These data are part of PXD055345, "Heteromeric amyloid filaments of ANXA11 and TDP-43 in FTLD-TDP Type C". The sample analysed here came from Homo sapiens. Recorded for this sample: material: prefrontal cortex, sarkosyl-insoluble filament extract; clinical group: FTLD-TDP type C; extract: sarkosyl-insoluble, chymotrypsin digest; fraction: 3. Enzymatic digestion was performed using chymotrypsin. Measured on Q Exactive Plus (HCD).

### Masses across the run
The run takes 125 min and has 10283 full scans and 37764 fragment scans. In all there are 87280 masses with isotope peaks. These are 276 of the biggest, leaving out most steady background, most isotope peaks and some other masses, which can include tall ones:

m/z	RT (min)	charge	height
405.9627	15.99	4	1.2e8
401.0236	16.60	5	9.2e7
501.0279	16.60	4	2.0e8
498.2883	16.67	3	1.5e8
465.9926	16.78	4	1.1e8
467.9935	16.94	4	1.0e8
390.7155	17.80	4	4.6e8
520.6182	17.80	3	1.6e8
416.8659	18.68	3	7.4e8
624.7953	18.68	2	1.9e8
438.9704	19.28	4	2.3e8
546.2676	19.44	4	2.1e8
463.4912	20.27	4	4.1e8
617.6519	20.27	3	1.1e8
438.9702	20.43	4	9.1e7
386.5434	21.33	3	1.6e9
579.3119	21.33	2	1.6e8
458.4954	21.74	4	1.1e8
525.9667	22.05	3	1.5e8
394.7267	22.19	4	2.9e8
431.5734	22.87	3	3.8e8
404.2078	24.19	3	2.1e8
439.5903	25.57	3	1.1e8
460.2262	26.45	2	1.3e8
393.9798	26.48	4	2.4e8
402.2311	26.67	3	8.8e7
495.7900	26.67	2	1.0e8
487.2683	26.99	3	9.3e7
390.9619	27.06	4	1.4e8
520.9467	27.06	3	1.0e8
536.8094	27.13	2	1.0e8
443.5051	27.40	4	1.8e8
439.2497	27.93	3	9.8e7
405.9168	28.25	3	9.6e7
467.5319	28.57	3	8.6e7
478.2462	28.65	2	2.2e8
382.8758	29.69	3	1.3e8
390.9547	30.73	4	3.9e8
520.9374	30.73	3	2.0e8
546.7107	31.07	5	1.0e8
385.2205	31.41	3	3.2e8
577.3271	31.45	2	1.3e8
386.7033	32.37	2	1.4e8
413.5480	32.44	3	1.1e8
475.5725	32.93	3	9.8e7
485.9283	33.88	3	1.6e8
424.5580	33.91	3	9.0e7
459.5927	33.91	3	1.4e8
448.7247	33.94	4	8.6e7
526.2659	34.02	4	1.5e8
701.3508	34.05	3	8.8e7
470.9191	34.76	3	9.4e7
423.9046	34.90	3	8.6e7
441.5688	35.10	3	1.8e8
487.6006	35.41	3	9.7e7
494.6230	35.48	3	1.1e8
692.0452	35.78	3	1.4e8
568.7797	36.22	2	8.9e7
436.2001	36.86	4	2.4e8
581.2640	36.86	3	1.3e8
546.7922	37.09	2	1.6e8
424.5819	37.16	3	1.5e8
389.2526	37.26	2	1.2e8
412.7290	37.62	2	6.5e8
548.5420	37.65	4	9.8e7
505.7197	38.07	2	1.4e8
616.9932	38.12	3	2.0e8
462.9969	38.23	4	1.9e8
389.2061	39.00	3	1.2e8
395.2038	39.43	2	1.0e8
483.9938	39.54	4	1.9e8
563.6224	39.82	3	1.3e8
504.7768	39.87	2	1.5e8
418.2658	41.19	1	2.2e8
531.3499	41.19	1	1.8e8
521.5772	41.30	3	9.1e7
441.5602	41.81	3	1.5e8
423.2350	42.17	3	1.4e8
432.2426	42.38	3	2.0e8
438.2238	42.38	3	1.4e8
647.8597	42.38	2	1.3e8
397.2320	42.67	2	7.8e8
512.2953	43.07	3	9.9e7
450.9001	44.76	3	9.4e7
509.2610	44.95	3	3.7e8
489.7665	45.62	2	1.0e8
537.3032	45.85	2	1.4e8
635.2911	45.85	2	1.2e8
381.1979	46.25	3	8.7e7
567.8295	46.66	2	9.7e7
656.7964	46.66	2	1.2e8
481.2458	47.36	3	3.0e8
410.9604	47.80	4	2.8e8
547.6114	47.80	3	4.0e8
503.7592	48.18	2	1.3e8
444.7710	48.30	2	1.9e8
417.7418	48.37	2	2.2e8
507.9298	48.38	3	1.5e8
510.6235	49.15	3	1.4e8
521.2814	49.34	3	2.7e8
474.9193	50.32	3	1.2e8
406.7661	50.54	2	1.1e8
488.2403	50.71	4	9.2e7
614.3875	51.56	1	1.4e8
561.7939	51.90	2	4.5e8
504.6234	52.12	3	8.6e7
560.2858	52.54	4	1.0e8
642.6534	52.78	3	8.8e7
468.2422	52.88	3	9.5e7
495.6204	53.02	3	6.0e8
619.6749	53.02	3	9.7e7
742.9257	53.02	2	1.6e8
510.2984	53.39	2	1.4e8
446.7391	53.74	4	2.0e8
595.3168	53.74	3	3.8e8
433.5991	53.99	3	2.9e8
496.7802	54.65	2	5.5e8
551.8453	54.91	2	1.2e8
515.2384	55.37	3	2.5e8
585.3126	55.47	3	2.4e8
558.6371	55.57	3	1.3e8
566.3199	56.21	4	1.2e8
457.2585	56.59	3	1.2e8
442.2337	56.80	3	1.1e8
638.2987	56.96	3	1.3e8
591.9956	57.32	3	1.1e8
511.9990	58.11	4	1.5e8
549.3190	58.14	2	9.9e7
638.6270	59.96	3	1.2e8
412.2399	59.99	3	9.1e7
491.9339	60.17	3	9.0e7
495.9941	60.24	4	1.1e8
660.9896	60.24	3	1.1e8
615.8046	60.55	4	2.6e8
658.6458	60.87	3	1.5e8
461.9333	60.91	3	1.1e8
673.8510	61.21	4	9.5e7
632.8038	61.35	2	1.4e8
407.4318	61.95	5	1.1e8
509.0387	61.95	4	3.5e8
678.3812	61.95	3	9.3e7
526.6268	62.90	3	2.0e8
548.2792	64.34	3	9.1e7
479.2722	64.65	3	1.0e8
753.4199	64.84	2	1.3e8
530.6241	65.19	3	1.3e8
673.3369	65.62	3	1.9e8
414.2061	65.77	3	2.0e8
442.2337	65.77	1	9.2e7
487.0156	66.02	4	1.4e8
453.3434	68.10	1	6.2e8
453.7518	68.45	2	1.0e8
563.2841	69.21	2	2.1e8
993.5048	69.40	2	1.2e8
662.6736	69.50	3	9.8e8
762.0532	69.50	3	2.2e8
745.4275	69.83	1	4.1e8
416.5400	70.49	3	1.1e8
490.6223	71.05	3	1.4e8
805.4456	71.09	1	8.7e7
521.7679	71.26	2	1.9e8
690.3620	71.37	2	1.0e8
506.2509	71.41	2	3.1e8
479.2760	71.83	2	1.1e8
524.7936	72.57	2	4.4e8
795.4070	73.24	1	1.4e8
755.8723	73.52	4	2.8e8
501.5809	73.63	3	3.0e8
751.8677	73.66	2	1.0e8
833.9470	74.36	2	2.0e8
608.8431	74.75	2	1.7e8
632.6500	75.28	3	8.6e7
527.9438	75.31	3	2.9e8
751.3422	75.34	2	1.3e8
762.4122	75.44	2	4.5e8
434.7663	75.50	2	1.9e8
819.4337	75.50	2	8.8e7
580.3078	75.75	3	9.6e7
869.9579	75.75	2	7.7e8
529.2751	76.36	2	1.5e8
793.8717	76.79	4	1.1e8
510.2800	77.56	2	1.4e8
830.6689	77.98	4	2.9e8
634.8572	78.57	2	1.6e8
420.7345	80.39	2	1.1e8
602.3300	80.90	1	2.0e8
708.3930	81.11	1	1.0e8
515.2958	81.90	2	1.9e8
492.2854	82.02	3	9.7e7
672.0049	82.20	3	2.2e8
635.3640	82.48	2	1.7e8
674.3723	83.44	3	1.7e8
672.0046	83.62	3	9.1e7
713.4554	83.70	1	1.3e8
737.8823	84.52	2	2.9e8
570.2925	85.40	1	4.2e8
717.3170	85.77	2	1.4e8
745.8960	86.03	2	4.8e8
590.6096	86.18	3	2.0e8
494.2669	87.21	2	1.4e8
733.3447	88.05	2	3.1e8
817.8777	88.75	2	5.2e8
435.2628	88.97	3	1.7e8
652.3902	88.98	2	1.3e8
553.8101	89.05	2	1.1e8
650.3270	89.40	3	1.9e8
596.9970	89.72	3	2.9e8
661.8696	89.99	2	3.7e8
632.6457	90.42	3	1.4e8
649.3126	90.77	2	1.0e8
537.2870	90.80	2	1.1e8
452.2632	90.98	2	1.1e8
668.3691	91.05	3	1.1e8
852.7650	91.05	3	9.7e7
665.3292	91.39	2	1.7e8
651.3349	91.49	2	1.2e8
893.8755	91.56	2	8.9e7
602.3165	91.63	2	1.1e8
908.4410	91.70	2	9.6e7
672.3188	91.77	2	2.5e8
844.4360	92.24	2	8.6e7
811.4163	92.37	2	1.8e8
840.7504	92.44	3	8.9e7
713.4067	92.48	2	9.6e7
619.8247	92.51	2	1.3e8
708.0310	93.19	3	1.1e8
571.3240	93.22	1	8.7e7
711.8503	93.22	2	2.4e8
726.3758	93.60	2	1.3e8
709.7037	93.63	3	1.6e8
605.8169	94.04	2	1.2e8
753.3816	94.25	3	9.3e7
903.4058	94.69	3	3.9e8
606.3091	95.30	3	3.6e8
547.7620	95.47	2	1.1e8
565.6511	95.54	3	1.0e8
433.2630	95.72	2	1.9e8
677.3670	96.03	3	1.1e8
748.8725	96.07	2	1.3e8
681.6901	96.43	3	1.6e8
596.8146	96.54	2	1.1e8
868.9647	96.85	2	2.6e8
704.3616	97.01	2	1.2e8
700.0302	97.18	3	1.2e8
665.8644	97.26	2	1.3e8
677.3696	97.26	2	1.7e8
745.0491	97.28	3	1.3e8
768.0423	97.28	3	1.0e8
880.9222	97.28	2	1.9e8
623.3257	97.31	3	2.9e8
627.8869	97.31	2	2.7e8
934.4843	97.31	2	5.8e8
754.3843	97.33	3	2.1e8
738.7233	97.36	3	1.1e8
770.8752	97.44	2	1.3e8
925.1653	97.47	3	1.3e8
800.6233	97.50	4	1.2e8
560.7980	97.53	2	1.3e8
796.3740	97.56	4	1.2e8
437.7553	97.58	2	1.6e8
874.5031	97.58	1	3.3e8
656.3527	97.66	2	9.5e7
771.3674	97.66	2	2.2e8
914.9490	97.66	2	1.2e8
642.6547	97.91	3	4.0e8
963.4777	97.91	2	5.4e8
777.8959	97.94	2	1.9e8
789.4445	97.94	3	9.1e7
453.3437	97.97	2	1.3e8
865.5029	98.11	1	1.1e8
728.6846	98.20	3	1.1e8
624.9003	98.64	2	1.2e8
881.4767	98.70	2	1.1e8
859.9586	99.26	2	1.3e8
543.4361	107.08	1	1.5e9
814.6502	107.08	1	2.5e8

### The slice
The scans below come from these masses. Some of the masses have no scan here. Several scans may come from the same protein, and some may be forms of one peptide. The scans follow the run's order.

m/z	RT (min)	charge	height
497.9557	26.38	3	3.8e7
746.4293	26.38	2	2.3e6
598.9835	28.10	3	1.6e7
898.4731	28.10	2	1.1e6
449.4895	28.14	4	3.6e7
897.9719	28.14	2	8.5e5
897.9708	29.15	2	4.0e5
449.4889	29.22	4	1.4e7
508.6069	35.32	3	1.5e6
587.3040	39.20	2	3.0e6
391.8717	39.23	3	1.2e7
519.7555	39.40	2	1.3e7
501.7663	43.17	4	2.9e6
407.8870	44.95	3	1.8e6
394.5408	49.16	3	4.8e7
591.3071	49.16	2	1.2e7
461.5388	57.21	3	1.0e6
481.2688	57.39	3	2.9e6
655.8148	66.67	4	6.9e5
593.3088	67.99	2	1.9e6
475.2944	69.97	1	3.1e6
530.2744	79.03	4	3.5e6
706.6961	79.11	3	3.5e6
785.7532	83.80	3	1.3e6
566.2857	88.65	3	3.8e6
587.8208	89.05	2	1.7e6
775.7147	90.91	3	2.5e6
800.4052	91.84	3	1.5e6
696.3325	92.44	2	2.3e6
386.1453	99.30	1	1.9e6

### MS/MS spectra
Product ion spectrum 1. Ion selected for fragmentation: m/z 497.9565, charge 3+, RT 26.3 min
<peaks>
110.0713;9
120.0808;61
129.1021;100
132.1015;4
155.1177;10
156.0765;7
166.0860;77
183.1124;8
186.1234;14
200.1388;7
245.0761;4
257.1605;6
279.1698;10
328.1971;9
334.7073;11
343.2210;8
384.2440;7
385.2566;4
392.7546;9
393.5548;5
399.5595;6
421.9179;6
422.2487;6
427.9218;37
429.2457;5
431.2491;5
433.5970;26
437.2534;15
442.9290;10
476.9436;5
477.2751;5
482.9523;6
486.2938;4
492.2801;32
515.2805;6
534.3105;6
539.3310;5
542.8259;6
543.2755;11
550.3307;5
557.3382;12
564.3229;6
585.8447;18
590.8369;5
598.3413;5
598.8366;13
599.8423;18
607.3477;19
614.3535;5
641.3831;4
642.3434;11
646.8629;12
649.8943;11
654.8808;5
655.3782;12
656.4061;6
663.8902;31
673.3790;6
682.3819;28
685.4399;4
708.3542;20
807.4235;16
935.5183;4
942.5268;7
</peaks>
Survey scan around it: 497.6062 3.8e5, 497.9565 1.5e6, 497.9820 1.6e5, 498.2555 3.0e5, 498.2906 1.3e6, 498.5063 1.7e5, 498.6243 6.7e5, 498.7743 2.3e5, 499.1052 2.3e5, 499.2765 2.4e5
Ranked matches:
* KAGKATKVGKDELF (99%)
From: Fascin (FSCN1, Q16658)
Marked peaks:
y1: 166.0860
b3-H2O²⁺: 120.0808
precursor-NH3³⁺: 492.2801
b13²⁺: 663.8902
y13²⁺: 682.3819
y6: 708.3542
b12²⁺: 607.3477
y7: 807.4235
internal GK: 186.1234
b12-NH3²⁺: 598.8366
b6: 557.3382
y12²⁺: 646.8629
b13-NH3²⁺: 655.3782
b7-NH3²⁺: 334.7073
y2: 279.1698
b8²⁺: 392.7546
internal AGKA: 328.1971
b7²⁺: 343.2210
b2-NH3: 183.1124
b2: 200.1388
b8-NH3²⁺: 384.2440
y13-H2O²⁺: 673.3790
b11-NH3²⁺: 534.3105
b11²⁺: 542.8259
b3: 257.1605
b12-H2O²⁺: 598.3413
b6-H2O: 539.3310
b13-H2O²⁺: 654.8808
y8: 935.5183
b4: 385.2566
internal DE: 245.0761
b7: 685.4399

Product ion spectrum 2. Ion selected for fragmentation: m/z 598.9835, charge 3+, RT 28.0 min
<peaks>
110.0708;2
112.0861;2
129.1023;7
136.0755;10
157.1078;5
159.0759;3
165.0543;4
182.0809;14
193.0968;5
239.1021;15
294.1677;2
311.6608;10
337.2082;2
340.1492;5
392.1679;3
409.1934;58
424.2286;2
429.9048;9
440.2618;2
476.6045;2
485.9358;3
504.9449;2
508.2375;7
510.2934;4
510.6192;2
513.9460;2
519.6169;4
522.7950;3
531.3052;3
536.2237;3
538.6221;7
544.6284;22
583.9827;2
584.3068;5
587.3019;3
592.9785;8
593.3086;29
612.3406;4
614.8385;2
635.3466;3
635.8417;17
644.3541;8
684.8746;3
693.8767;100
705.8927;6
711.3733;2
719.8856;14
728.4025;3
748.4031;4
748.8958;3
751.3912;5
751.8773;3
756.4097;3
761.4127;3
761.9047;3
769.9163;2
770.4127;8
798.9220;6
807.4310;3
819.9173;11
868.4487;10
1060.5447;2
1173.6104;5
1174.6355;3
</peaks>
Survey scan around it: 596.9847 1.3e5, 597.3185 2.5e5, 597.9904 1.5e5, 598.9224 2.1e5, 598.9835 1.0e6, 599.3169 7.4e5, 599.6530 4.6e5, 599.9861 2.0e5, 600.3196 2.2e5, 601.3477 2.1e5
Ranked matches:
* RHDGRLVARPEPATGY (99%)
From: Fascin (FSCN1, Q16658)
Marked peaks:
y13²⁺: 693.8767
b3: 409.1934
precursor-NH3³⁺: 593.3086
b11-NH3²⁺: 635.8417
y2: 239.1021
b13-NH3²⁺: 719.8856
y1: 182.0809
y15²⁺: 819.9173
b5²⁺: 311.6608
imm. Y: 136.0755
b14-NH3²⁺: 770.4127
b11²⁺: 644.3541
precursor-H2O³⁺: 592.9785
y5: 508.2375
b15-NH3²⁺: 798.9220
y14²⁺: 751.3912
y3: 340.1492
y11: 1173.6104
internal TG: 159.0759
b3-NH3: 392.1679
b9-NH3²⁺: 522.7950
b15²⁺: 807.4310
b11-H2O²⁺: 635.3466
b9²⁺: 531.3052
y13-H2O²⁺: 684.8746
b13²⁺: 728.4025
imm. R-NH3: 112.0861
b2: 294.1677
b14-H2O²⁺: 769.9163
y10: 1060.5447
imm. H: 110.0708

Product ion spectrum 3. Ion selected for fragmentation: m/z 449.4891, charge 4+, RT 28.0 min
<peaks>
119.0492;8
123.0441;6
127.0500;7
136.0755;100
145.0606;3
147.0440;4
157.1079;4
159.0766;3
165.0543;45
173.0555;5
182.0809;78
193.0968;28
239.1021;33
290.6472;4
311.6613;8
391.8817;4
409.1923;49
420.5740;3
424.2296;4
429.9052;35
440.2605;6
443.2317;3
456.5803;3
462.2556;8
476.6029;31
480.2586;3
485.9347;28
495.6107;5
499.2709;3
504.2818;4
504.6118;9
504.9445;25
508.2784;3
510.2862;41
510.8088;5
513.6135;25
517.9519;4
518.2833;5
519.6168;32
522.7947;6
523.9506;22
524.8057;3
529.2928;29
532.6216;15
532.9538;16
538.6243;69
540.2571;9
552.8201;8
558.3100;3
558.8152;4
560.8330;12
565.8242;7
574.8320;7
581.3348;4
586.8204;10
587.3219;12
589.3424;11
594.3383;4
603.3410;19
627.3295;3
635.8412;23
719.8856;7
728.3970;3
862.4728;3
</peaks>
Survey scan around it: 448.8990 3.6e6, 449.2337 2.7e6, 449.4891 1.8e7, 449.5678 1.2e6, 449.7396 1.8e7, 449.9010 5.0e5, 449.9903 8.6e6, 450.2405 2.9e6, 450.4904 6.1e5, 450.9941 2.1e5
The same neutral mass as scan 2, at another charge and at about the same time. Shared peaks include that scan's b3, b5²⁺, b13²⁺, y1 and y2.
Ranked matches:
* RHDGRLVARPEPATGY (90%)
From: Fascin (FSCN1, Q16658)
Marked peaks:
imm. Y: 136.0755
y1: 182.0809
b15³⁺: 538.6243
b3: 409.1923
b11³⁺: 429.9052
y2: 239.1021
b14³⁺: 519.6168
b13³⁺: 485.9347
b11-NH3²⁺: 635.8412
b12³⁺: 462.2556
b5²⁺: 311.6613
b13-NH3²⁺: 719.8856
b9-NH3²⁺: 522.7947
internal DG: 173.0555
internal RPEP: 480.2586
b13²⁺: 728.3970
internal DG-CO: 145.0606
internal TG: 159.0766

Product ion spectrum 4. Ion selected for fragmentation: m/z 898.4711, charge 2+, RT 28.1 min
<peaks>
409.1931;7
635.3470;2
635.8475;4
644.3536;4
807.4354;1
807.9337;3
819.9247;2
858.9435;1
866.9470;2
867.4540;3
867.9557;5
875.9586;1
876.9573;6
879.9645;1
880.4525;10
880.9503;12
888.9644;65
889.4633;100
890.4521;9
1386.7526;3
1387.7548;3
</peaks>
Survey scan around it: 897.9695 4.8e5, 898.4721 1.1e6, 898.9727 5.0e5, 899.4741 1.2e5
Ranked matches:
* RHDGRLVARPEPATGY as its M+1 isotope (85%)
From: Fascin (FSCN1, Q16658)
Marked peaks:
precursor-NH3²⁺: 889.4633
precursor-H2O²⁺: 888.9644
y8: 890.4521
b3: 409.1931
b11²⁺: 644.3536
b11-NH3²⁺: 635.8475
b15²⁺ 13C: 807.9337
y13 13C: 1387.7548
y13: 1386.7526
y15²⁺: 819.9247
b11-H2O²⁺: 635.3470
b15²⁺: 807.4354

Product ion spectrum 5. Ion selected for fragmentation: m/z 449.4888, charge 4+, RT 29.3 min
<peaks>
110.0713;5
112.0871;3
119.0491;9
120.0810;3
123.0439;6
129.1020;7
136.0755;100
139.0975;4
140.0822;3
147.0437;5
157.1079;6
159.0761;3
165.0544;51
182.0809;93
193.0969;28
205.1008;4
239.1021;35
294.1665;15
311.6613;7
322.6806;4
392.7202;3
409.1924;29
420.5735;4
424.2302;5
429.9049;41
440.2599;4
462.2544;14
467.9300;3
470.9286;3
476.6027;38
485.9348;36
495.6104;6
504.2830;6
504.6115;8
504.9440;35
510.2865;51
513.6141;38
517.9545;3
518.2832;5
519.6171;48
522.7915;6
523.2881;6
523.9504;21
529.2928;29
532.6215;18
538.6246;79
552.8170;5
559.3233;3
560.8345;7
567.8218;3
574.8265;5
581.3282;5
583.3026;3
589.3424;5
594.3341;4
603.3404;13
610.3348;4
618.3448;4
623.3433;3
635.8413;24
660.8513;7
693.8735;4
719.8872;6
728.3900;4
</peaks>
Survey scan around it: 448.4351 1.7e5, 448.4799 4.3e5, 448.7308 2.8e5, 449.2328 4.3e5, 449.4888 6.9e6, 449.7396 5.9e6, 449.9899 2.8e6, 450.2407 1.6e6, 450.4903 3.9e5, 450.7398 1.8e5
The same precursor as scan 3. The peaks in common include that scan's b5²⁺, b11³⁺, b12³⁺, b13³⁺, b14³⁺, b15³⁺, y1 and y2.
Ranked matches:
* RHDGRLVARPEPATGY (99%)
From: Fascin (FSCN1, Q16658)
Marked peaks:
imm. Y: 136.0755
y1: 182.0809
b15³⁺: 538.6246
b14³⁺: 519.6171
b11³⁺: 429.9049
b13³⁺: 485.9348
y2: 239.1021
b3: 409.1924
b11-NH3²⁺: 635.8413
b2: 294.1665
b12³⁺: 462.2544
b5²⁺: 311.6613
b9-NH3²⁺ 13C: 523.2881
b13-NH3²⁺: 719.8872
b9-NH3²⁺: 522.7915
imm. H: 110.0713
b3²⁺: 205.1008
y13²⁺: 693.8735
internal TG: 159.0761
imm. R-NH3: 112.0871

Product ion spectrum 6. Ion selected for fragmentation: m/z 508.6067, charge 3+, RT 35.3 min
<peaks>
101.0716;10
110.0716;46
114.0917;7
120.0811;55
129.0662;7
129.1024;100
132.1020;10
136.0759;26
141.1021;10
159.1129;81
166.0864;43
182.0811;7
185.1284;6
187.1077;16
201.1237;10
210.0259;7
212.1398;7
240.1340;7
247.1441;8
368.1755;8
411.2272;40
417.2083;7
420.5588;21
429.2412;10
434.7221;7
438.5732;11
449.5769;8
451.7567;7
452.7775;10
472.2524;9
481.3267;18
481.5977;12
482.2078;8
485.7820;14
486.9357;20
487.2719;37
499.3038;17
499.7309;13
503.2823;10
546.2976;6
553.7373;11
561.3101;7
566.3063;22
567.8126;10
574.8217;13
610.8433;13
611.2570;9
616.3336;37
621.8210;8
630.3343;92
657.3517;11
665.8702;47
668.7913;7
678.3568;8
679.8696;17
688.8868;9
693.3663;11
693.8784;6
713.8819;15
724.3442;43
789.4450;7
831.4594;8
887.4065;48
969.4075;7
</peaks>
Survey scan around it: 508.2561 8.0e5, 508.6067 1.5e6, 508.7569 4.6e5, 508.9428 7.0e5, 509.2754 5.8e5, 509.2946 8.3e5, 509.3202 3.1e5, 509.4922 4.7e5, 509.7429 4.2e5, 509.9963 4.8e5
Ranked matches:
* PAARPAEPRGQQVF (99%)
From: cGMP-dependent 3',5'-cyclic phosphodiesterase (PDE2A, O00408)
Marked peaks:
b12²⁺: 630.3343
imm. F: 120.0811
y1: 166.0864
b11²⁺: 566.3063
b13²⁺: 679.8696
y13²⁺: 713.8819
b7: 693.3663
imm. Q: 101.0716
a2: 141.1021
b12-NH3²⁺: 621.8210
b5²⁺: 247.1441
y7: 831.4594
y12²⁺: 678.3568
a3: 212.1398
b3: 240.1340

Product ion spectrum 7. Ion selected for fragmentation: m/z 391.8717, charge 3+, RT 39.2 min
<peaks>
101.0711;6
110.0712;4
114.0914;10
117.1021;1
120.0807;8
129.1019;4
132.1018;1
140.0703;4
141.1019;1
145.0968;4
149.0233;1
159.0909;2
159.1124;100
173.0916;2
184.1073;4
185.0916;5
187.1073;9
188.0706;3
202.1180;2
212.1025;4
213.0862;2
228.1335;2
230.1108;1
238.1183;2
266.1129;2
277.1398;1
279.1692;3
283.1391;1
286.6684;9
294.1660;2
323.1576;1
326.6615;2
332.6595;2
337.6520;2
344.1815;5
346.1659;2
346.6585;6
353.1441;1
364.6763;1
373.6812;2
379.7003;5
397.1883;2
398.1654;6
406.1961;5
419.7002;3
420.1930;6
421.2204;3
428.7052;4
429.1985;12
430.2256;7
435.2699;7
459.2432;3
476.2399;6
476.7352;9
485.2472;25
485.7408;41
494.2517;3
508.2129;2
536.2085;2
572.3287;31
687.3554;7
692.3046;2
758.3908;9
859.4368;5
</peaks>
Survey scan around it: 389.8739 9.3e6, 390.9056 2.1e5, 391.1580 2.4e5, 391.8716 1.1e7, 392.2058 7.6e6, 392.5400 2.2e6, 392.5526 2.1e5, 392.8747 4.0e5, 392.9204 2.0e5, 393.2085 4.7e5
Ranked matches:
* SVQTADHRFL (99%)
From: Fascin (FSCN1, Q16658)
Marked peaks:
a2: 159.1124
y8-NH3²⁺: 485.7408
y4: 572.3287
y8-H2O²⁺: 485.2472
y1-H2O: 114.0914
b2: 187.1073
y4²⁺: 286.6684
y6: 758.3908
imm. F: 120.0807
y5: 687.3554
y3: 435.2699
y7²⁺: 430.2256
imm. Q: 101.0711
y5²⁺: 344.1815
y7: 859.4368
y6²⁺: 379.7003
imm. H: 110.0712
internal QT-H2O: 212.1025
internal TA-CO: 145.0968
y7-H2O²⁺: 421.2204
y8²⁺: 494.2517
y2: 279.1692
internal TA: 173.0916
internal HR: 294.1660
internal QT-CO: 202.1180
internal VQ: 228.1335
internal QT: 230.1108
y1: 132.1018

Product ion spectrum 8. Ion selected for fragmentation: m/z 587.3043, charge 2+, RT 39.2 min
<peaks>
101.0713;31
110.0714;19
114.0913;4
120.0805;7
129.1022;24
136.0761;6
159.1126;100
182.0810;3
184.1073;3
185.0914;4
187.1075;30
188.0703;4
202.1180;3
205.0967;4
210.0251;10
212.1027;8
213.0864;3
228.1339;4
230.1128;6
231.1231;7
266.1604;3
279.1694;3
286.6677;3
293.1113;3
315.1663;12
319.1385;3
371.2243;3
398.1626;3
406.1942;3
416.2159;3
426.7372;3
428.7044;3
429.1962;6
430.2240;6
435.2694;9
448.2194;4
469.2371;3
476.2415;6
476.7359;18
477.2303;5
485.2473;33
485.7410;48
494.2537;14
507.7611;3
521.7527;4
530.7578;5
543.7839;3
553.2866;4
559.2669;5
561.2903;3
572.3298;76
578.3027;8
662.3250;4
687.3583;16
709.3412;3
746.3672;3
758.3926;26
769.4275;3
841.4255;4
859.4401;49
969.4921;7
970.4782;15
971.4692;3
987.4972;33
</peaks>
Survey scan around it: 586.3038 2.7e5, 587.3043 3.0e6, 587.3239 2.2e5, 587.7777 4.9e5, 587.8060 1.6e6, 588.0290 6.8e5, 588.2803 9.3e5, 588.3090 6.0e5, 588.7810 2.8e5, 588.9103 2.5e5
The same neutral mass as scan 7, at another charge and at about the same time. Shared peaks include scan 7's y2, y3, y4, y5, y6, y7, y7²⁺ and y8²⁺.
Ranked matches:
* SVQTADHRFL (99%)
From: Fascin (FSCN1, Q16658)
Marked peaks:
a2: 159.1126
y4: 572.3298
y7: 859.4401
y8-NH3²⁺: 485.7410
y8-H2O²⁺: 485.2473
y8: 987.4972
imm. Q: 101.0713
b2: 187.1075
y6: 758.3926
imm. H: 110.0714
y5: 687.3583
y8-NH3: 970.4782
y8²⁺: 494.2537
b3: 315.1663
y3: 435.2694
precursor-H2O²⁺: 578.3027
internal QT-H2O: 212.1027
imm. F: 120.0805
y8-H2O: 969.4921
internal QT: 230.1128
y7²⁺: 430.2240
y1-H2O: 114.0913
internal VQ: 228.1339
b8²⁺: 448.2194
y7-H2O: 841.4255
b9²⁺: 521.7527
y9²⁺: 543.7839
y2: 279.1694
internal QT-CO: 202.1180
b4: 416.2159
b5-H2O: 469.2371

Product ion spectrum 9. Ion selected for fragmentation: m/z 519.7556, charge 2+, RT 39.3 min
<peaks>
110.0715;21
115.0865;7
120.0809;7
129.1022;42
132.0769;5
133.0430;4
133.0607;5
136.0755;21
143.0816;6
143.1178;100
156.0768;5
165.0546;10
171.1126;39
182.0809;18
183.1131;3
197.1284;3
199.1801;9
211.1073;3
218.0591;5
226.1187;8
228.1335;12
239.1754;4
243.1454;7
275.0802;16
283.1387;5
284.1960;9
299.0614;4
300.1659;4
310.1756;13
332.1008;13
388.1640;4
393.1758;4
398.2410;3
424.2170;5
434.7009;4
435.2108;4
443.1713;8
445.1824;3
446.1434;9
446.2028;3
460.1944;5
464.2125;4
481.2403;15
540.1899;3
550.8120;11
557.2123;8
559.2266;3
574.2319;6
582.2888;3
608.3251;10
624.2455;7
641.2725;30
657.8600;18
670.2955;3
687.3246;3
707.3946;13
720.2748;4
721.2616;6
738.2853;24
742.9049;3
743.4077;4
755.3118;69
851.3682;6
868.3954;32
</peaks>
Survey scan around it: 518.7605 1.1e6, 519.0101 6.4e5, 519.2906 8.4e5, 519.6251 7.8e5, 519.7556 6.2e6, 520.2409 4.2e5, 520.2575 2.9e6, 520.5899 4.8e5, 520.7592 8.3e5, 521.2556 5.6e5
Ranked matches:
* GLINC[+57.0215]GNKY (99%)
From: Fascin (FSCN1, Q16658)
Marked peaks:
a2: 143.1178
y6: 755.3118
b2: 171.1126
y7: 868.3954
y5: 641.2725
y6-NH3: 738.2853
imm. Y: 136.0755
y1: 182.0809
internal NC[+57.0215]: 275.0802
y4: 481.2403
y2: 310.1756
internal NC[+57.0215]G: 332.1008
internal IN: 228.1335
b3: 284.1960
internal NC[+57.0215]GN: 446.1434
y5-NH3: 624.2455
internal NK: 243.1454
y7-NH3: 851.3682
y3: 424.2170
internal C[+57.0215]G: 218.0591
internal C[+57.0215]GNK: 460.1944
imm. C(cam): 133.0430
internal INC[+57.0215]: 388.1640
y4-NH3: 464.2125
y7²⁺: 434.7009
internal GNK: 300.1659
internal INC[+57.0215]G: 445.1824
b4: 398.2410

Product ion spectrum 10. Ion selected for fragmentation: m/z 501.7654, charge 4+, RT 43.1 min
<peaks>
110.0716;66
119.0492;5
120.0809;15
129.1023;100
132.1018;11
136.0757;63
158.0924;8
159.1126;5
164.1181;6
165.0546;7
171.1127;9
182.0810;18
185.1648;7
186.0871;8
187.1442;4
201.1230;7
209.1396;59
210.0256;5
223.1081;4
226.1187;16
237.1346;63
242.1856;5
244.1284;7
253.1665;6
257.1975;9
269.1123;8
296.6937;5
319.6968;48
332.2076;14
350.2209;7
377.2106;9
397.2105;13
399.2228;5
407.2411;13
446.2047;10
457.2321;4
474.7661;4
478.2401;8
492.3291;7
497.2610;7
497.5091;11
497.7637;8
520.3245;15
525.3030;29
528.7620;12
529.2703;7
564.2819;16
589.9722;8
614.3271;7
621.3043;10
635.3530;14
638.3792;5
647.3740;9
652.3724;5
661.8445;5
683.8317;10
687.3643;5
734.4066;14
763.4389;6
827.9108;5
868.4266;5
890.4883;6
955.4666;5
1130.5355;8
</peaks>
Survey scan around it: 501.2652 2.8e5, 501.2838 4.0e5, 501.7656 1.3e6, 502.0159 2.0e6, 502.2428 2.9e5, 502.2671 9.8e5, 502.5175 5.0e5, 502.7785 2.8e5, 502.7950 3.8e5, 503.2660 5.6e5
Ranked matches:
* HVLGLDKNATSDDIKKSY (99%)
From: DnaJ homolog subfamily C member 5 (DNAJC5, Q9H3Z4)
Marked peaks:
imm. H: 110.0716
imm. Y: 136.0757
b2: 237.1346
a2: 209.1396
y5²⁺: 319.6968
y4: 525.3030
y1: 182.0810
y10²⁺: 564.2819
b5: 520.3245
b6: 635.3530
b3-H2O: 332.2076
b4: 407.2411
y3: 397.2105
y9²⁺: 528.7620
precursor-NH3⁴⁺: 497.5091
y11²⁺: 621.3043
b13²⁺: 683.8317
internal LG: 171.1127
y6²⁺: 377.2106
internal KK: 257.1975
y2: 269.1123
internal NA-CO: 158.0924
y8²⁺: 478.2401
y16³⁺: 589.9722
precursor-NH3⁴⁺ 13C: 497.7637
internal NA: 186.0871
internal DK: 244.1284
precursor-H2O⁴⁺: 497.2610
a5: 492.3291
b3: 350.2209
b7: 763.4389
y8: 955.4666
internal LGLD: 399.2228
y5: 638.3792
y7: 868.4266
y15²⁺: 827.9108
internal IK: 242.1856
b9²⁺: 474.7661
y12³⁺: 457.2321

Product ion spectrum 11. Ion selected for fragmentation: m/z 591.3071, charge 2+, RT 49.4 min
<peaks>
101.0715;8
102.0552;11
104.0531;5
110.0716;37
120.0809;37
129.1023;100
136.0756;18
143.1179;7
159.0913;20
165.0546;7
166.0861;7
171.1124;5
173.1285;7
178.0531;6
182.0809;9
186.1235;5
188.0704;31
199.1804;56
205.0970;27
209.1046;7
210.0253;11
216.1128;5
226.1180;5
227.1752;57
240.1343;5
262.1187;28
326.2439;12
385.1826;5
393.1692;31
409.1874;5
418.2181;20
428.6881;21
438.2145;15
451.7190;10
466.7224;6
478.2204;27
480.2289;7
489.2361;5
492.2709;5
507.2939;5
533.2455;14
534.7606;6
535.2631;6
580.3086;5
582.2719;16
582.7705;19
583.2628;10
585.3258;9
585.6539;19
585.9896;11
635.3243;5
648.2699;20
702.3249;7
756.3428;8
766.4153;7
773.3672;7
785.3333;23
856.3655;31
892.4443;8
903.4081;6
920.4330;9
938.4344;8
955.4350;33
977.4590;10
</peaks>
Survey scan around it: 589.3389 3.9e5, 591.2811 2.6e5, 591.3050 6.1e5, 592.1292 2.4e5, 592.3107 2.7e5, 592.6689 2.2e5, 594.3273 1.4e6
Ranked matches:
* LIVAHDDGRW (99%)
From: Fascin (FSCN1, Q16658)
Marked peaks:
b2: 227.1752
a2: 199.1804
imm. H: 110.0716
y8: 955.4350
y6²⁺: 393.1692
y7: 856.3655
y1: 205.0970
y8²⁺: 478.2204
y6: 785.3333
y7²⁺: 428.6881
y3: 418.2181
y5: 648.2699
imm. W: 159.0913
y4: 533.2455
b3: 326.2439
internal VA-CO: 143.1179
internal AH: 209.1046
y9²⁺ 13C: 535.2631
y9²⁺: 534.7606
internal VA: 171.1124

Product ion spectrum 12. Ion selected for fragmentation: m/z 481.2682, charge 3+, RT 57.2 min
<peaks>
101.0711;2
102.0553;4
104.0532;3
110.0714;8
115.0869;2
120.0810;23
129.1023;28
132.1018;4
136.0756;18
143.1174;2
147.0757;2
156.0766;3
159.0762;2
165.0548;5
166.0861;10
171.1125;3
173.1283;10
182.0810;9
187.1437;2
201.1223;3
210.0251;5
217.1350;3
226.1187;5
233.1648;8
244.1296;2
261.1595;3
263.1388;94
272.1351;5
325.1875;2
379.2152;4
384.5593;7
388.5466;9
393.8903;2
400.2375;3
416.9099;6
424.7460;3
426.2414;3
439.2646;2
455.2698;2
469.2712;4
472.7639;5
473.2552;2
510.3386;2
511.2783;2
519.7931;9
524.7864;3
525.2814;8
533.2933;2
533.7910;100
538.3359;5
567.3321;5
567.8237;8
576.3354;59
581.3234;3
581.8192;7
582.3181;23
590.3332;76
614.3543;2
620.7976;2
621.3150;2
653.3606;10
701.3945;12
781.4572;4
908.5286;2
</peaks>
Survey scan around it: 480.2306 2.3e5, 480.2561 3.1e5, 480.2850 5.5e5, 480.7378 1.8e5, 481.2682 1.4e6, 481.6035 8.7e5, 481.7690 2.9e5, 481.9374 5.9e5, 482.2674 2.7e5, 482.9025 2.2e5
Ranked matches:
* RDRNPKVAEIPF (90%)
From: Sodium/potassium-transporting ATPase subunit alpha-2 (ATP1A2, P50993)
Marked peaks:
b9²⁺: 533.7910
y2: 263.1388
b10²⁺: 590.3332
imm. F: 120.0810
y1: 166.0861
b9-NH3²⁺: 525.2814
b10-NH3²⁺: 581.8192
b2: 272.1351
imm. E: 102.0553
b8²⁺: 469.2712
b9-H2O²⁺: 524.7864
a3: 400.2375
b10-H2O²⁺: 581.3234
b7-H2O²⁺: 424.7460
internal VA: 171.1125
internal VA-CO: 143.1174
b5-H2O: 621.3150
internal NPKV: 439.2646

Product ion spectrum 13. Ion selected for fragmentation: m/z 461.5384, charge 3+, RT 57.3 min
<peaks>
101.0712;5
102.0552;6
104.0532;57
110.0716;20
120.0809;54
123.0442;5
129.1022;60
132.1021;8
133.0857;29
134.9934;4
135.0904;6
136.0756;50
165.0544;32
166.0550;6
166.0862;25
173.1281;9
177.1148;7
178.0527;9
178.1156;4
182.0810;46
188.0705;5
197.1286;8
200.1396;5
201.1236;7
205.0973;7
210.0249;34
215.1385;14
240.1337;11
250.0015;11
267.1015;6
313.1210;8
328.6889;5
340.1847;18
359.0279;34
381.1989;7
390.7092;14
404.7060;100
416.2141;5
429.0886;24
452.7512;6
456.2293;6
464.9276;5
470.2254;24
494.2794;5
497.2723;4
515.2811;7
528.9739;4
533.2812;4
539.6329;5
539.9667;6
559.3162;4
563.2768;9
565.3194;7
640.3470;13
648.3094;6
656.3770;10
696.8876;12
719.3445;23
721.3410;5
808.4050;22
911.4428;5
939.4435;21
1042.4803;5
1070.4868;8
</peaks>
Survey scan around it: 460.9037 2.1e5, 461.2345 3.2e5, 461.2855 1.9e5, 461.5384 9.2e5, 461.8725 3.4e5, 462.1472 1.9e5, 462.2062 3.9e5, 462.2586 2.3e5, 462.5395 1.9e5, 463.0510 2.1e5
Ranked matches:
* RSHLANEMMMY (99%)
From: cGMP-dependent 3',5'-cyclic phosphodiesterase (PDE2A, O00408)
Marked peaks:
b7²⁺: 404.7060
imm. M: 104.0532
imm. Y: 136.0756
y1: 182.0810
b8²⁺: 470.2254
b7: 808.4050
b8: 939.4435
imm. H: 110.0716
b6²⁺: 340.1847
b9: 1070.4868
y2: 313.1210
b3: 381.1989
b5: 565.3194
imm. E: 102.0552
b4: 494.2794

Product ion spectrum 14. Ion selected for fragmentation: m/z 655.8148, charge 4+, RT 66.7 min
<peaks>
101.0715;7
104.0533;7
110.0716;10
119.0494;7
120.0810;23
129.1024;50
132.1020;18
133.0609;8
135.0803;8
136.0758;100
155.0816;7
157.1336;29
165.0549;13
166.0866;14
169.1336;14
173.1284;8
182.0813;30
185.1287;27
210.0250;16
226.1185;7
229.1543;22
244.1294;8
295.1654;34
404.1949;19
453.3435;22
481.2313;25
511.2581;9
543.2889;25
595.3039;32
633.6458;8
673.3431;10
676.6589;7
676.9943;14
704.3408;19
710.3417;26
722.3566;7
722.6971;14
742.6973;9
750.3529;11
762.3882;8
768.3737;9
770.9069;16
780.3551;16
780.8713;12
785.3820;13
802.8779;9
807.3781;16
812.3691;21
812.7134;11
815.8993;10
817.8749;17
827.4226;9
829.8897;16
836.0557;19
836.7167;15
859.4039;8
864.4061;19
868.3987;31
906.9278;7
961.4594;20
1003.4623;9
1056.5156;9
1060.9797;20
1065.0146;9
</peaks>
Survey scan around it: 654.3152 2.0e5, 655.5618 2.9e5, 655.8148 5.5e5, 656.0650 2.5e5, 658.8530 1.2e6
Ranked matches:
* LAADKDGNVTC[+57.0215]EREVPGPDC[+57.0215]RFL as its M+1 isotope (99%)
From: Fascin (FSCN1, Q16658)
Marked peaks:
y4: 595.3039
y14²⁺: 868.3987
a2: 157.1336
b2: 185.1287
y8²⁺: 481.2313
imm. F: 120.0810
y21³⁺: 812.3691
y8: 961.4594
y18²⁺: 1060.9797
y6²⁺: 404.1949
y7: 864.4061
y22³⁺: 836.0557
y1: 132.1020
y13²⁺: 817.8749
b15²⁺: 829.8897
y6: 807.3781
b14²⁺: 780.3551
b8: 785.3820
y19³⁺: 750.3529
y11²⁺: 673.3431
y17²⁺: 1003.4623
y14-H2O²⁺: 859.4039
internal DK: 244.1294
b17²⁺: 906.9278
internal PG: 155.0816

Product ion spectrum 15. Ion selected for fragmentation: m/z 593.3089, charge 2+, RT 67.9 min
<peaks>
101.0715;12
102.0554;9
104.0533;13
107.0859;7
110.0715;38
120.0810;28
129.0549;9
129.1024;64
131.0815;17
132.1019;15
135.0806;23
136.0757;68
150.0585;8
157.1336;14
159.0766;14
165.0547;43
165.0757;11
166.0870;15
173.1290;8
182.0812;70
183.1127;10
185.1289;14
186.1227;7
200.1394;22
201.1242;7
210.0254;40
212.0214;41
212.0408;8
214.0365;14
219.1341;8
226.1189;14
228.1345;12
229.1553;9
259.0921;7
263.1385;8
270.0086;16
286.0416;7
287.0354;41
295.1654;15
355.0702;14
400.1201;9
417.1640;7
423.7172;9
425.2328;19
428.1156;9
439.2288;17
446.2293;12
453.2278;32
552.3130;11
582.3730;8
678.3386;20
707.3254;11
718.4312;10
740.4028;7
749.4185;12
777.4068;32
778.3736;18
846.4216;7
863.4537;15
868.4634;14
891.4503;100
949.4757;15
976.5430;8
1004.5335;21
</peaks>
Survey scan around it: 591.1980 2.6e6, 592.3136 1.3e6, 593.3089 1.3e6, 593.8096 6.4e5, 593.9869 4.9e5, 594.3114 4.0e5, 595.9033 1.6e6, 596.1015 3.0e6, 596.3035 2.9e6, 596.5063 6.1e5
Ranked matches:
* IAMHPQVNIY (99%)
From: Fascin (FSCN1, Q16658)
Marked peaks:
b8: 891.4503
y1: 182.0812
imm. Y: 136.0757
imm. H: 110.0715
b4: 453.2278
b7: 777.4068
b9: 1004.5335
b6: 678.3386
a4: 425.2328
internal PQVN: 439.2288
y2: 295.1654
a8: 863.4537
a2: 157.1336
b2: 185.1289
imm. M: 104.0533
imm. Q: 101.0715
b8²⁺: 446.2293
internal PQVNI: 552.3130
a9: 976.5430

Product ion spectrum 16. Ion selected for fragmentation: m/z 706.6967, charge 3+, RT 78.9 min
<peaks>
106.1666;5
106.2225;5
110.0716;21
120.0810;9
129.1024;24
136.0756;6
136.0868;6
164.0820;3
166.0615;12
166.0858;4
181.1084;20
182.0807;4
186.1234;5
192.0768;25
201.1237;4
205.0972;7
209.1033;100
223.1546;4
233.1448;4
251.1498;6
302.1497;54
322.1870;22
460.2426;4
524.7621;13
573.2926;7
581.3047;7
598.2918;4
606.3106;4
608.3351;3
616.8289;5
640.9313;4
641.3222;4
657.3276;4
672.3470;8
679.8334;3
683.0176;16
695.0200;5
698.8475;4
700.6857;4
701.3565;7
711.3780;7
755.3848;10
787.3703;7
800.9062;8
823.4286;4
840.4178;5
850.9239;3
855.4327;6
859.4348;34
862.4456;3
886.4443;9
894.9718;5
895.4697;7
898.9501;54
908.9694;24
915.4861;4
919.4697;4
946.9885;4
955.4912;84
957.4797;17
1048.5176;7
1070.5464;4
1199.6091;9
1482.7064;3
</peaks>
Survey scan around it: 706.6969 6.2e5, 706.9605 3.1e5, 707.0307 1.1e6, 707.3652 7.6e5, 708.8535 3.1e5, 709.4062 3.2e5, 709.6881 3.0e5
Ranked matches:
* AHLSARPADEIAVDRDVPW (99%)
From: Fascin (FSCN1, Q16658)
Marked peaks:
b2: 209.1033
y17²⁺: 955.4912
y2: 302.1497
y16²⁺: 898.9501
b16²⁺: 859.4348
b17²⁺: 908.9694
b3: 322.1870
imm. H: 110.0716
a2: 181.1084
y8: 957.4797
y18³⁺: 683.0176
b10²⁺: 524.7621
y7: 886.4443
y10: 1199.6091
y5: 672.3470
b10: 1048.5176
y1: 205.0972
y6: 787.3703
b11²⁺: 581.3047
y15²⁺: 855.4327
internal HL: 251.1498
b12²⁺: 616.8289
internal HL-CO: 223.1546
b9: 919.4697
b9²⁺: 460.2426
precursor-H2O³⁺: 700.6857
internal LS: 201.1237
b16-NH3²⁺: 850.9239

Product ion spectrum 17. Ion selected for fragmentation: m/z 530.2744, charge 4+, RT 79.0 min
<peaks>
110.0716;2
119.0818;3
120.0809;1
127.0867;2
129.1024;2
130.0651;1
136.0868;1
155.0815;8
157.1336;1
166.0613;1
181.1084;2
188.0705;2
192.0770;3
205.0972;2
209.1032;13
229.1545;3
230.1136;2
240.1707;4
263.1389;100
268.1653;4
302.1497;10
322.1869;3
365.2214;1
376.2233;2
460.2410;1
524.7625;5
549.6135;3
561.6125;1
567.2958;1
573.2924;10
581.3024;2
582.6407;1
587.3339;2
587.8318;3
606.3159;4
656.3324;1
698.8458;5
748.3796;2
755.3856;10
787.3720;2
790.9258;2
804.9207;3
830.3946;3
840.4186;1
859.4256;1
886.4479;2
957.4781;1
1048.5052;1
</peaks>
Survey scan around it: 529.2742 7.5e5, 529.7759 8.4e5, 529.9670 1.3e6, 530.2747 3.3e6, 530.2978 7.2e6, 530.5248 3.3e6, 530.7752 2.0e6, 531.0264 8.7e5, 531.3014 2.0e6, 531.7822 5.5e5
Same neutral mass as scan 16, at another charge and at about the same time. Recurring here: scan 16's b10²⁺, b11²⁺, b16²⁺, y1, y2, y6, y7 and y8.
Ranked matches:
* AHLSARPADEIAVDRDVPW (99%)
From: Fascin (FSCN1, Q16658)
Marked peaks:
b2: 209.1032
b16³⁺: 573.2924
y2: 302.1497
b10²⁺: 524.7625
b17³⁺: 606.3159
b3: 322.1869
imm. H: 110.0716
a2: 181.1084
y1: 205.0972
y6: 787.3720
b11²⁺: 581.3024
y7: 886.4479
y8: 957.4781
b9²⁺: 460.2410
b16²⁺: 859.4256

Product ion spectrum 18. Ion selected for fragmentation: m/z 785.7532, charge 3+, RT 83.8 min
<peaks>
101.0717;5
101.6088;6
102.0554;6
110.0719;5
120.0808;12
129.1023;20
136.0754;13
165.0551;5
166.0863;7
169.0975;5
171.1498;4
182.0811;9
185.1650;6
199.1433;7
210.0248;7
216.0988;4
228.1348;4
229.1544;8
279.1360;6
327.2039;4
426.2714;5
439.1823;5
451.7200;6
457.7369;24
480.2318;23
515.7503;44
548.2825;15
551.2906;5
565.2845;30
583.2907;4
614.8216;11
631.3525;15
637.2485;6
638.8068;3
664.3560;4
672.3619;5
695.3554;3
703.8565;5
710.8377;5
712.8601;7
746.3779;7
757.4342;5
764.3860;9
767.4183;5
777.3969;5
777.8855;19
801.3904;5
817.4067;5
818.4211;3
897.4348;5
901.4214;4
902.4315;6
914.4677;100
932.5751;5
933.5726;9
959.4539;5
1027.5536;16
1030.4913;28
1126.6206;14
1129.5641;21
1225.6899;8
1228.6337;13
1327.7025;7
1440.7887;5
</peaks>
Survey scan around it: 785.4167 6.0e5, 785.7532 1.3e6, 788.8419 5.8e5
Ranked matches:
* RIYDPQEGAVVVLPADSQQRL as its M+1 isotope (99%)
From: Testis-expressed protein 10 (TEX10, Q9NXF1)
Marked peaks:
y8: 914.4677
b9²⁺: 515.7503
b10²⁺: 565.2845
b9: 1030.4913
y8²⁺: 457.7369
b8²⁺: 480.2318
b10: 1129.5641
y9: 1027.5536
y5: 631.3525
b4: 548.2825
y10: 1126.6206
b11: 1228.6337
imm. Y: 136.0754
b11²⁺: 614.8216
y11: 1225.6899
y6: 746.3779
b12: 1327.7025
internal VV: 199.1433
b7: 902.4315
imm. E: 102.0554
b7²⁺: 451.7200
y7: 817.4067
y8-NH3: 897.4348
b13: 1440.7887
b8: 959.4539
internal PA: 169.0975
imm. Q: 101.0717
internal GAV: 228.1348
b12²⁺: 664.3560
internal SQ: 216.0988
internal GAVV: 327.2039
internal VV-CO: 171.1498

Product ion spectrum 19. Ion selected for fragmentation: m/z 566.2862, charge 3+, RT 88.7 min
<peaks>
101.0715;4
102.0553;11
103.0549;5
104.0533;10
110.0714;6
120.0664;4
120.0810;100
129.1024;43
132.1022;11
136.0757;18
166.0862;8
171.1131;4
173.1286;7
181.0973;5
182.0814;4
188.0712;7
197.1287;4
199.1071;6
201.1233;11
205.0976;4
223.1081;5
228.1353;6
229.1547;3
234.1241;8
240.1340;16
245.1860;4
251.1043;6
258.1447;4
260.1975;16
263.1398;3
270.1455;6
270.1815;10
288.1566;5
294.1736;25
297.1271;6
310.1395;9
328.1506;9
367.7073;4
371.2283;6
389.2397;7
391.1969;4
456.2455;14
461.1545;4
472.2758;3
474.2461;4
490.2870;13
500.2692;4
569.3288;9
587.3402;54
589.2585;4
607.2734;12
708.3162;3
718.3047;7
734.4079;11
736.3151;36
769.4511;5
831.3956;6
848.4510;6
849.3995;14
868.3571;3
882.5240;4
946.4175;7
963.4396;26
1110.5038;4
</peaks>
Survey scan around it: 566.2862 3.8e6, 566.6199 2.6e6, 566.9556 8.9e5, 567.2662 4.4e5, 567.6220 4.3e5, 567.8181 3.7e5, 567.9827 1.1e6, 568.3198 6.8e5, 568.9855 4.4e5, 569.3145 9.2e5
Ranked matches:
* KFDTDELNFPTEKL (99%)
From: Sodium/potassium-transporting ATPase subunit alpha-2 (ATP1A2, P50993)
Marked peaks:
imm. F: 120.0810
y5: 587.3402
b6: 736.3151
b8: 963.4396
y5²⁺: 294.1736
internal EK-H2O: 240.1340
y2: 260.1975
internal PTEK: 456.2455
b7: 849.3995
y4: 490.2870
b5: 607.2734
imm. E: 102.0553
y1: 132.1022
y6: 734.4079
internal PTE-H2O: 310.1395
y5-H2O: 569.3288
internal PTE: 328.1506
b8-NH3: 946.4175
b6-H2O: 718.3047
y3: 389.2397
b7-H2O: 831.3956
y7: 848.4510
internal LN: 228.1353
internal PT: 199.1071
y3-H2O: 371.2283
internal PT-H2O: 181.0973
internal PT-CO: 171.1131
b3: 391.1969
b9: 1110.5038
y6²⁺: 367.7073
b5-H2O: 589.2585
internal EK: 258.1447
internal DTDE: 461.1545
y4-H2O: 472.2758
a6: 708.3162

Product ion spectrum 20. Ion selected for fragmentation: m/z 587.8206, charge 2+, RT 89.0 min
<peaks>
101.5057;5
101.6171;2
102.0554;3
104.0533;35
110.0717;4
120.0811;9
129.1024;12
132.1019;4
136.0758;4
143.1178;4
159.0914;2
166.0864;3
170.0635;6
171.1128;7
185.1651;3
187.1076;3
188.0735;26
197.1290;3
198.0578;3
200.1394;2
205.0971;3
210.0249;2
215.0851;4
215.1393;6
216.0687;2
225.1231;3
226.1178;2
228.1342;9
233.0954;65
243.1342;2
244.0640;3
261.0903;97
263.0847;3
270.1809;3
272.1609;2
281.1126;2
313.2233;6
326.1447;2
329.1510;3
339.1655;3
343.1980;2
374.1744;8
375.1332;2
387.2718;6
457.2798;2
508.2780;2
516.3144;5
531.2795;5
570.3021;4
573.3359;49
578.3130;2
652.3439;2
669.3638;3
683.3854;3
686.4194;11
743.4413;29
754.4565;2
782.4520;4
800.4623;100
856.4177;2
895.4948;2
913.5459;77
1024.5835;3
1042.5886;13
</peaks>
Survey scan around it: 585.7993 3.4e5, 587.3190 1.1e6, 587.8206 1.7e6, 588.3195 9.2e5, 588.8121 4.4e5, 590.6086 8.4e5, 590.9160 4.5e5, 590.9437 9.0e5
Ranked matches:
* MELGGLGERVL as its M+1 isotope (99%)
From: Sodium/potassium-transporting ATPase subunit alpha-2 (ATP1A2, P50993) (or a close relative)
Marked peaks:
y8: 800.4623
b2: 261.0903
y9: 913.5459
a2: 233.0954
y5: 573.3359
imm. M: 104.0533
y7: 743.4413
y10: 1042.5886
y6: 686.4194
internal LGG: 228.1342
b3: 374.1744
internal LG: 171.1128
y3: 387.2718
internal EL-CO: 215.1393
y4: 516.3144
y1: 132.1019
y8-H2O: 782.4520
internal LG-CO: 143.1178
imm. E: 102.0554
y10-H2O: 1024.5835
internal EL-H2O: 225.1231
y9²⁺: 457.2798
precursor-H2O²⁺: 578.3130
internal EL: 243.1342

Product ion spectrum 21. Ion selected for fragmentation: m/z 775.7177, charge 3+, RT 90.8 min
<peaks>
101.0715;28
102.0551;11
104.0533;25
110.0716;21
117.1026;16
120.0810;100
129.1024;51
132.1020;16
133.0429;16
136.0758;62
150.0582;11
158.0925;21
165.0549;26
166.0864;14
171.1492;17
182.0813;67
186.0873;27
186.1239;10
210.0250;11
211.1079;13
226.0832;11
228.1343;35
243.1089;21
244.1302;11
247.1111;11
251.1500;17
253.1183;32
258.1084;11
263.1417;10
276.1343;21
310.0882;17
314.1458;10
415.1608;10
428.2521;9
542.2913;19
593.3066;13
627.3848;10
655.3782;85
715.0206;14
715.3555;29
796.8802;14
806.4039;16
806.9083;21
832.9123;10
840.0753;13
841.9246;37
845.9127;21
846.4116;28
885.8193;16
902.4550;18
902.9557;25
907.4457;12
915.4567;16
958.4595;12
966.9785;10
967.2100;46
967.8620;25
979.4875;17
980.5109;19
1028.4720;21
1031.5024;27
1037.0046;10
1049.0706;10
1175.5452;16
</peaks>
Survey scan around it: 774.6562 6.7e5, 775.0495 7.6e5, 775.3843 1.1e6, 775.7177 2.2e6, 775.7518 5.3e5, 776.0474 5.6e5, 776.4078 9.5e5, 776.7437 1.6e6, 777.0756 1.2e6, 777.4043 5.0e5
Ranked matches:
* VQGKEIPLDKEMQDAFQNAY as its M+1 isotope (70%)
* VQGKEIPLDKEMQDAFQN[+0.9840]AY (20%)
The extra dalton could be deamidation or an isotope peak.
From: Sodium/potassium-transporting ATPase subunit alpha-2 (ATP1A2, P50993)
Marked peaks, taking the likeliest candidate:
imm. F: 120.0810
b6: 655.3782
y1: 182.0813
imm. Y: 136.0758
b15²⁺: 841.9246
b2: 228.1343
y2: 253.1183
imm. Q: 101.0715
imm. M: 104.0533
b14²⁺ 13C: 806.9083
b5: 542.2913
b17²⁺: 979.4875
b16²⁺: 915.4567
b14²⁺: 806.4039
b2-NH3: 211.1079
imm. E: 102.0551
internal QNA: 314.1458
a6: 627.3848
b15-H2O²⁺: 832.9123
internal GKEI: 428.2521

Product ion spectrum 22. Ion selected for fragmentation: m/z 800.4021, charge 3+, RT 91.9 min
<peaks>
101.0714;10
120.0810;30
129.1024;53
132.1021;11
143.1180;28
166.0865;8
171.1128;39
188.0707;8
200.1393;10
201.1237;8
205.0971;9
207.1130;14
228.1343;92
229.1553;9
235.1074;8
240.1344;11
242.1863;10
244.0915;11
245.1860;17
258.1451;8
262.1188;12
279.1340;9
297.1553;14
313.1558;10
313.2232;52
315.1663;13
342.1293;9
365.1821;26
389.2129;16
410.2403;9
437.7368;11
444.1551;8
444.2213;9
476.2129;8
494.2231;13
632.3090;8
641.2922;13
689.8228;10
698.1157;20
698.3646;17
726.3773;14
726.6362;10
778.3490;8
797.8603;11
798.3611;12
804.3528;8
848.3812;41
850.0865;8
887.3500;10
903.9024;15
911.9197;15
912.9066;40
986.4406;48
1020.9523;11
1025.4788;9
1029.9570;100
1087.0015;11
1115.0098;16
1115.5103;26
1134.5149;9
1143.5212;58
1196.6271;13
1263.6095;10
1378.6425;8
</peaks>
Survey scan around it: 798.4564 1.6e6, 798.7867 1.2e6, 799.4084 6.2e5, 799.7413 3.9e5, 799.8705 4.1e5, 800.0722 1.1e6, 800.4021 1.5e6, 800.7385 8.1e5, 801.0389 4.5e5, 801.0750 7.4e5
Ranked matches:
* LKPDEPPPPPQPC[+57.0215]ADSLQDALL as its M+1 isotope (70%)
* LKPDEPPPPPQPC[+57.0215]ADSLQ[+0.9840]DALL (10%)
The extra dalton could be deamidation or an isotope peak.
From: cGMP-dependent 3',5'-cyclic phosphodiesterase (PDE2A, O00408), if the peptide is right
Marked peaks, taking the likeliest candidate:
y2: 245.1860
b7²⁺: 389.2129
b11: 1196.6271
b8²⁺: 437.7368
y1: 132.1021
imm. Q: 101.0714
b2: 242.1863

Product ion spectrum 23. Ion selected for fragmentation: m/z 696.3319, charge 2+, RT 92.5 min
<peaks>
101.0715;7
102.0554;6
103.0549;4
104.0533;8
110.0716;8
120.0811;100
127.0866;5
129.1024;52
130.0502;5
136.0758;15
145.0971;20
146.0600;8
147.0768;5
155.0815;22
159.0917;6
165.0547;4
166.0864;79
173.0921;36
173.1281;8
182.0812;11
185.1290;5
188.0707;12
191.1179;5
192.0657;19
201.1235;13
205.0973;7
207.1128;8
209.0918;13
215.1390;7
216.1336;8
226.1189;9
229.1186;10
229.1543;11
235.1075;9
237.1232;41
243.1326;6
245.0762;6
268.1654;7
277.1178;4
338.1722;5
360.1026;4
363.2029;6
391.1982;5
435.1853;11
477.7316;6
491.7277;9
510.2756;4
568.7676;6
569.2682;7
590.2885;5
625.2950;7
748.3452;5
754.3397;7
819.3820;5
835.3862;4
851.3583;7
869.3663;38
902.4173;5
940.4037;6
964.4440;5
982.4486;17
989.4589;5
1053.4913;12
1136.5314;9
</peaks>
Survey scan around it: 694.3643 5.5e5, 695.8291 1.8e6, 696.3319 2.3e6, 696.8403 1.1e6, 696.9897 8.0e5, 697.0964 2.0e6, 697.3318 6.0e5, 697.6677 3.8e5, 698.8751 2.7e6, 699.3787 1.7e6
Ranked matches:
* FSKFDEDLATAF as its M+1 isotope (99%)
From: cGMP-dependent 3',5'-cyclic phosphodiesterase (PDE2A, O00408)
Marked peaks:
imm. F: 120.0811
y1: 166.0864
y2: 237.1232
b7: 869.3663
internal AT: 173.0921
internal AT-H2O: 155.0815
internal AT-CO: 145.0971
b8: 982.4486
internal DL-CO: 201.1235
b9: 1053.4913
b7²⁺: 435.1853
internal DL: 229.1186
b2: 235.1075
b10-H2O: 1136.5314
b8²⁺: 491.7277
a2: 207.1128
internal SK: 216.1336
b6: 754.3397
b10-H2O²⁺ 13C: 569.2682
b7-H2O: 851.3583
b5: 625.2950
imm. E: 102.0554
internal DE: 245.0762
b3: 363.2029
b10-H2O²⁺: 568.7676
b8-H2O: 964.4440
y7-H2O: 748.3452
y4-H2O: 391.1982
internal LA: 185.1290
y3: 338.1722
internal DED: 360.1026
b4: 510.2756

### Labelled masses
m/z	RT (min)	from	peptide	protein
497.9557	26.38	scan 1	KAGKATKVGKDELF	FSCN1
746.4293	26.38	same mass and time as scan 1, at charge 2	KAGKATKVGKDELF	FSCN1
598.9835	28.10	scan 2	RHDGRLVARPEPATGY	FSCN1
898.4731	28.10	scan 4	RHDGRLVARPEPATGY as its M+1 isotope	FSCN1
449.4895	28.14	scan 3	RHDGRLVARPEPATGY	FSCN1
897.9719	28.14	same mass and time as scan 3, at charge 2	RHDGRLVARPEPATGY	FSCN1
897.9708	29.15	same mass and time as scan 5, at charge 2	RHDGRLVARPEPATGY	FSCN1
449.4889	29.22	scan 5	RHDGRLVARPEPATGY	FSCN1
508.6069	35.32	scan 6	PAARPAEPRGQQVF	PDE2A
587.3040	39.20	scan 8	SVQTADHRFL	FSCN1
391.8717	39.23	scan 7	SVQTADHRFL	FSCN1
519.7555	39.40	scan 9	GLINC[+57.0215]GNKY	FSCN1
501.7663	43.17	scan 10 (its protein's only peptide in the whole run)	HVLGLDKNATSDDIKKSY	DNAJC5 (rests on one peptide)
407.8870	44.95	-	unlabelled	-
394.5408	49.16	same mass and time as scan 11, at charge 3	LIVAHDDGRW	FSCN1
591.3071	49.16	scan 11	LIVAHDDGRW	FSCN1
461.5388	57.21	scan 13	RSHLANEMMMY	PDE2A
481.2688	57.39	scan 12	RDRNPKVAEIPF	ATP1A2
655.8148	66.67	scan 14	LAADKDGNVTC[+57.0215]EREVPGPDC[+57.0215]RFL as its M+1 isotope	FSCN1
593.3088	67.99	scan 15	IAMHPQVNIY	FSCN1
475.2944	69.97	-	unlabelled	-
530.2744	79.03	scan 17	AHLSARPADEIAVDRDVPW	FSCN1
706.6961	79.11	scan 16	AHLSARPADEIAVDRDVPW	FSCN1
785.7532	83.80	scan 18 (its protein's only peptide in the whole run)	RIYDPQEGAVVVLPADSQQRL as its M+1 isotope	TEX10 (rests on one peptide)
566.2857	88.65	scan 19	KFDTDELNFPTEKL	ATP1A2
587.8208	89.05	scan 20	MELGGLGERVL as its M+1 isotope	ATP1A2 (or a close relative)
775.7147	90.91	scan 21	VQGKEIPLDKEMQDAFQNAY as its M+1 isotope (uncertain)	ATP1A2
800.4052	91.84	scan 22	LKPDEPPPPPQPC[+57.0215]ADSLQDALL as its M+1 isotope (uncertain)	PDE2A, if the peptide is right
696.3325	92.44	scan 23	FSKFDEDLATAF as its M+1 isotope	PDE2A
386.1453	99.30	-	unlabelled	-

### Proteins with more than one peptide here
- Scans 1, 2, 3, 4, 5, 7, 8, 9, 11, 14, 15, 16 and 17: 8 peptides of Fascin (FSCN1, Q16658). These scans cover residues 15-23, 70-101, 136-145, 153-171, 187-212 and 241-254 of its 493 residues.
- Scans 6, 13 and 23: 3 peptides of cGMP-dependent 3',5'-cyclic phosphodiesterase (PDE2A, O00408). These scans cover residues 17-30, 529-540 and 563-573 of its 941 residues. Scan 22 may belong here too.
- Scans 12, 19, 20 and 21: 4 peptides of Sodium/potassium-transporting ATPase subunit alpha-2 (ATP1A2, P50993). These scans cover residues 469-480, 520-550 and 567-580 of its 1020 residues. 1 of the peptides could also come from a close relative.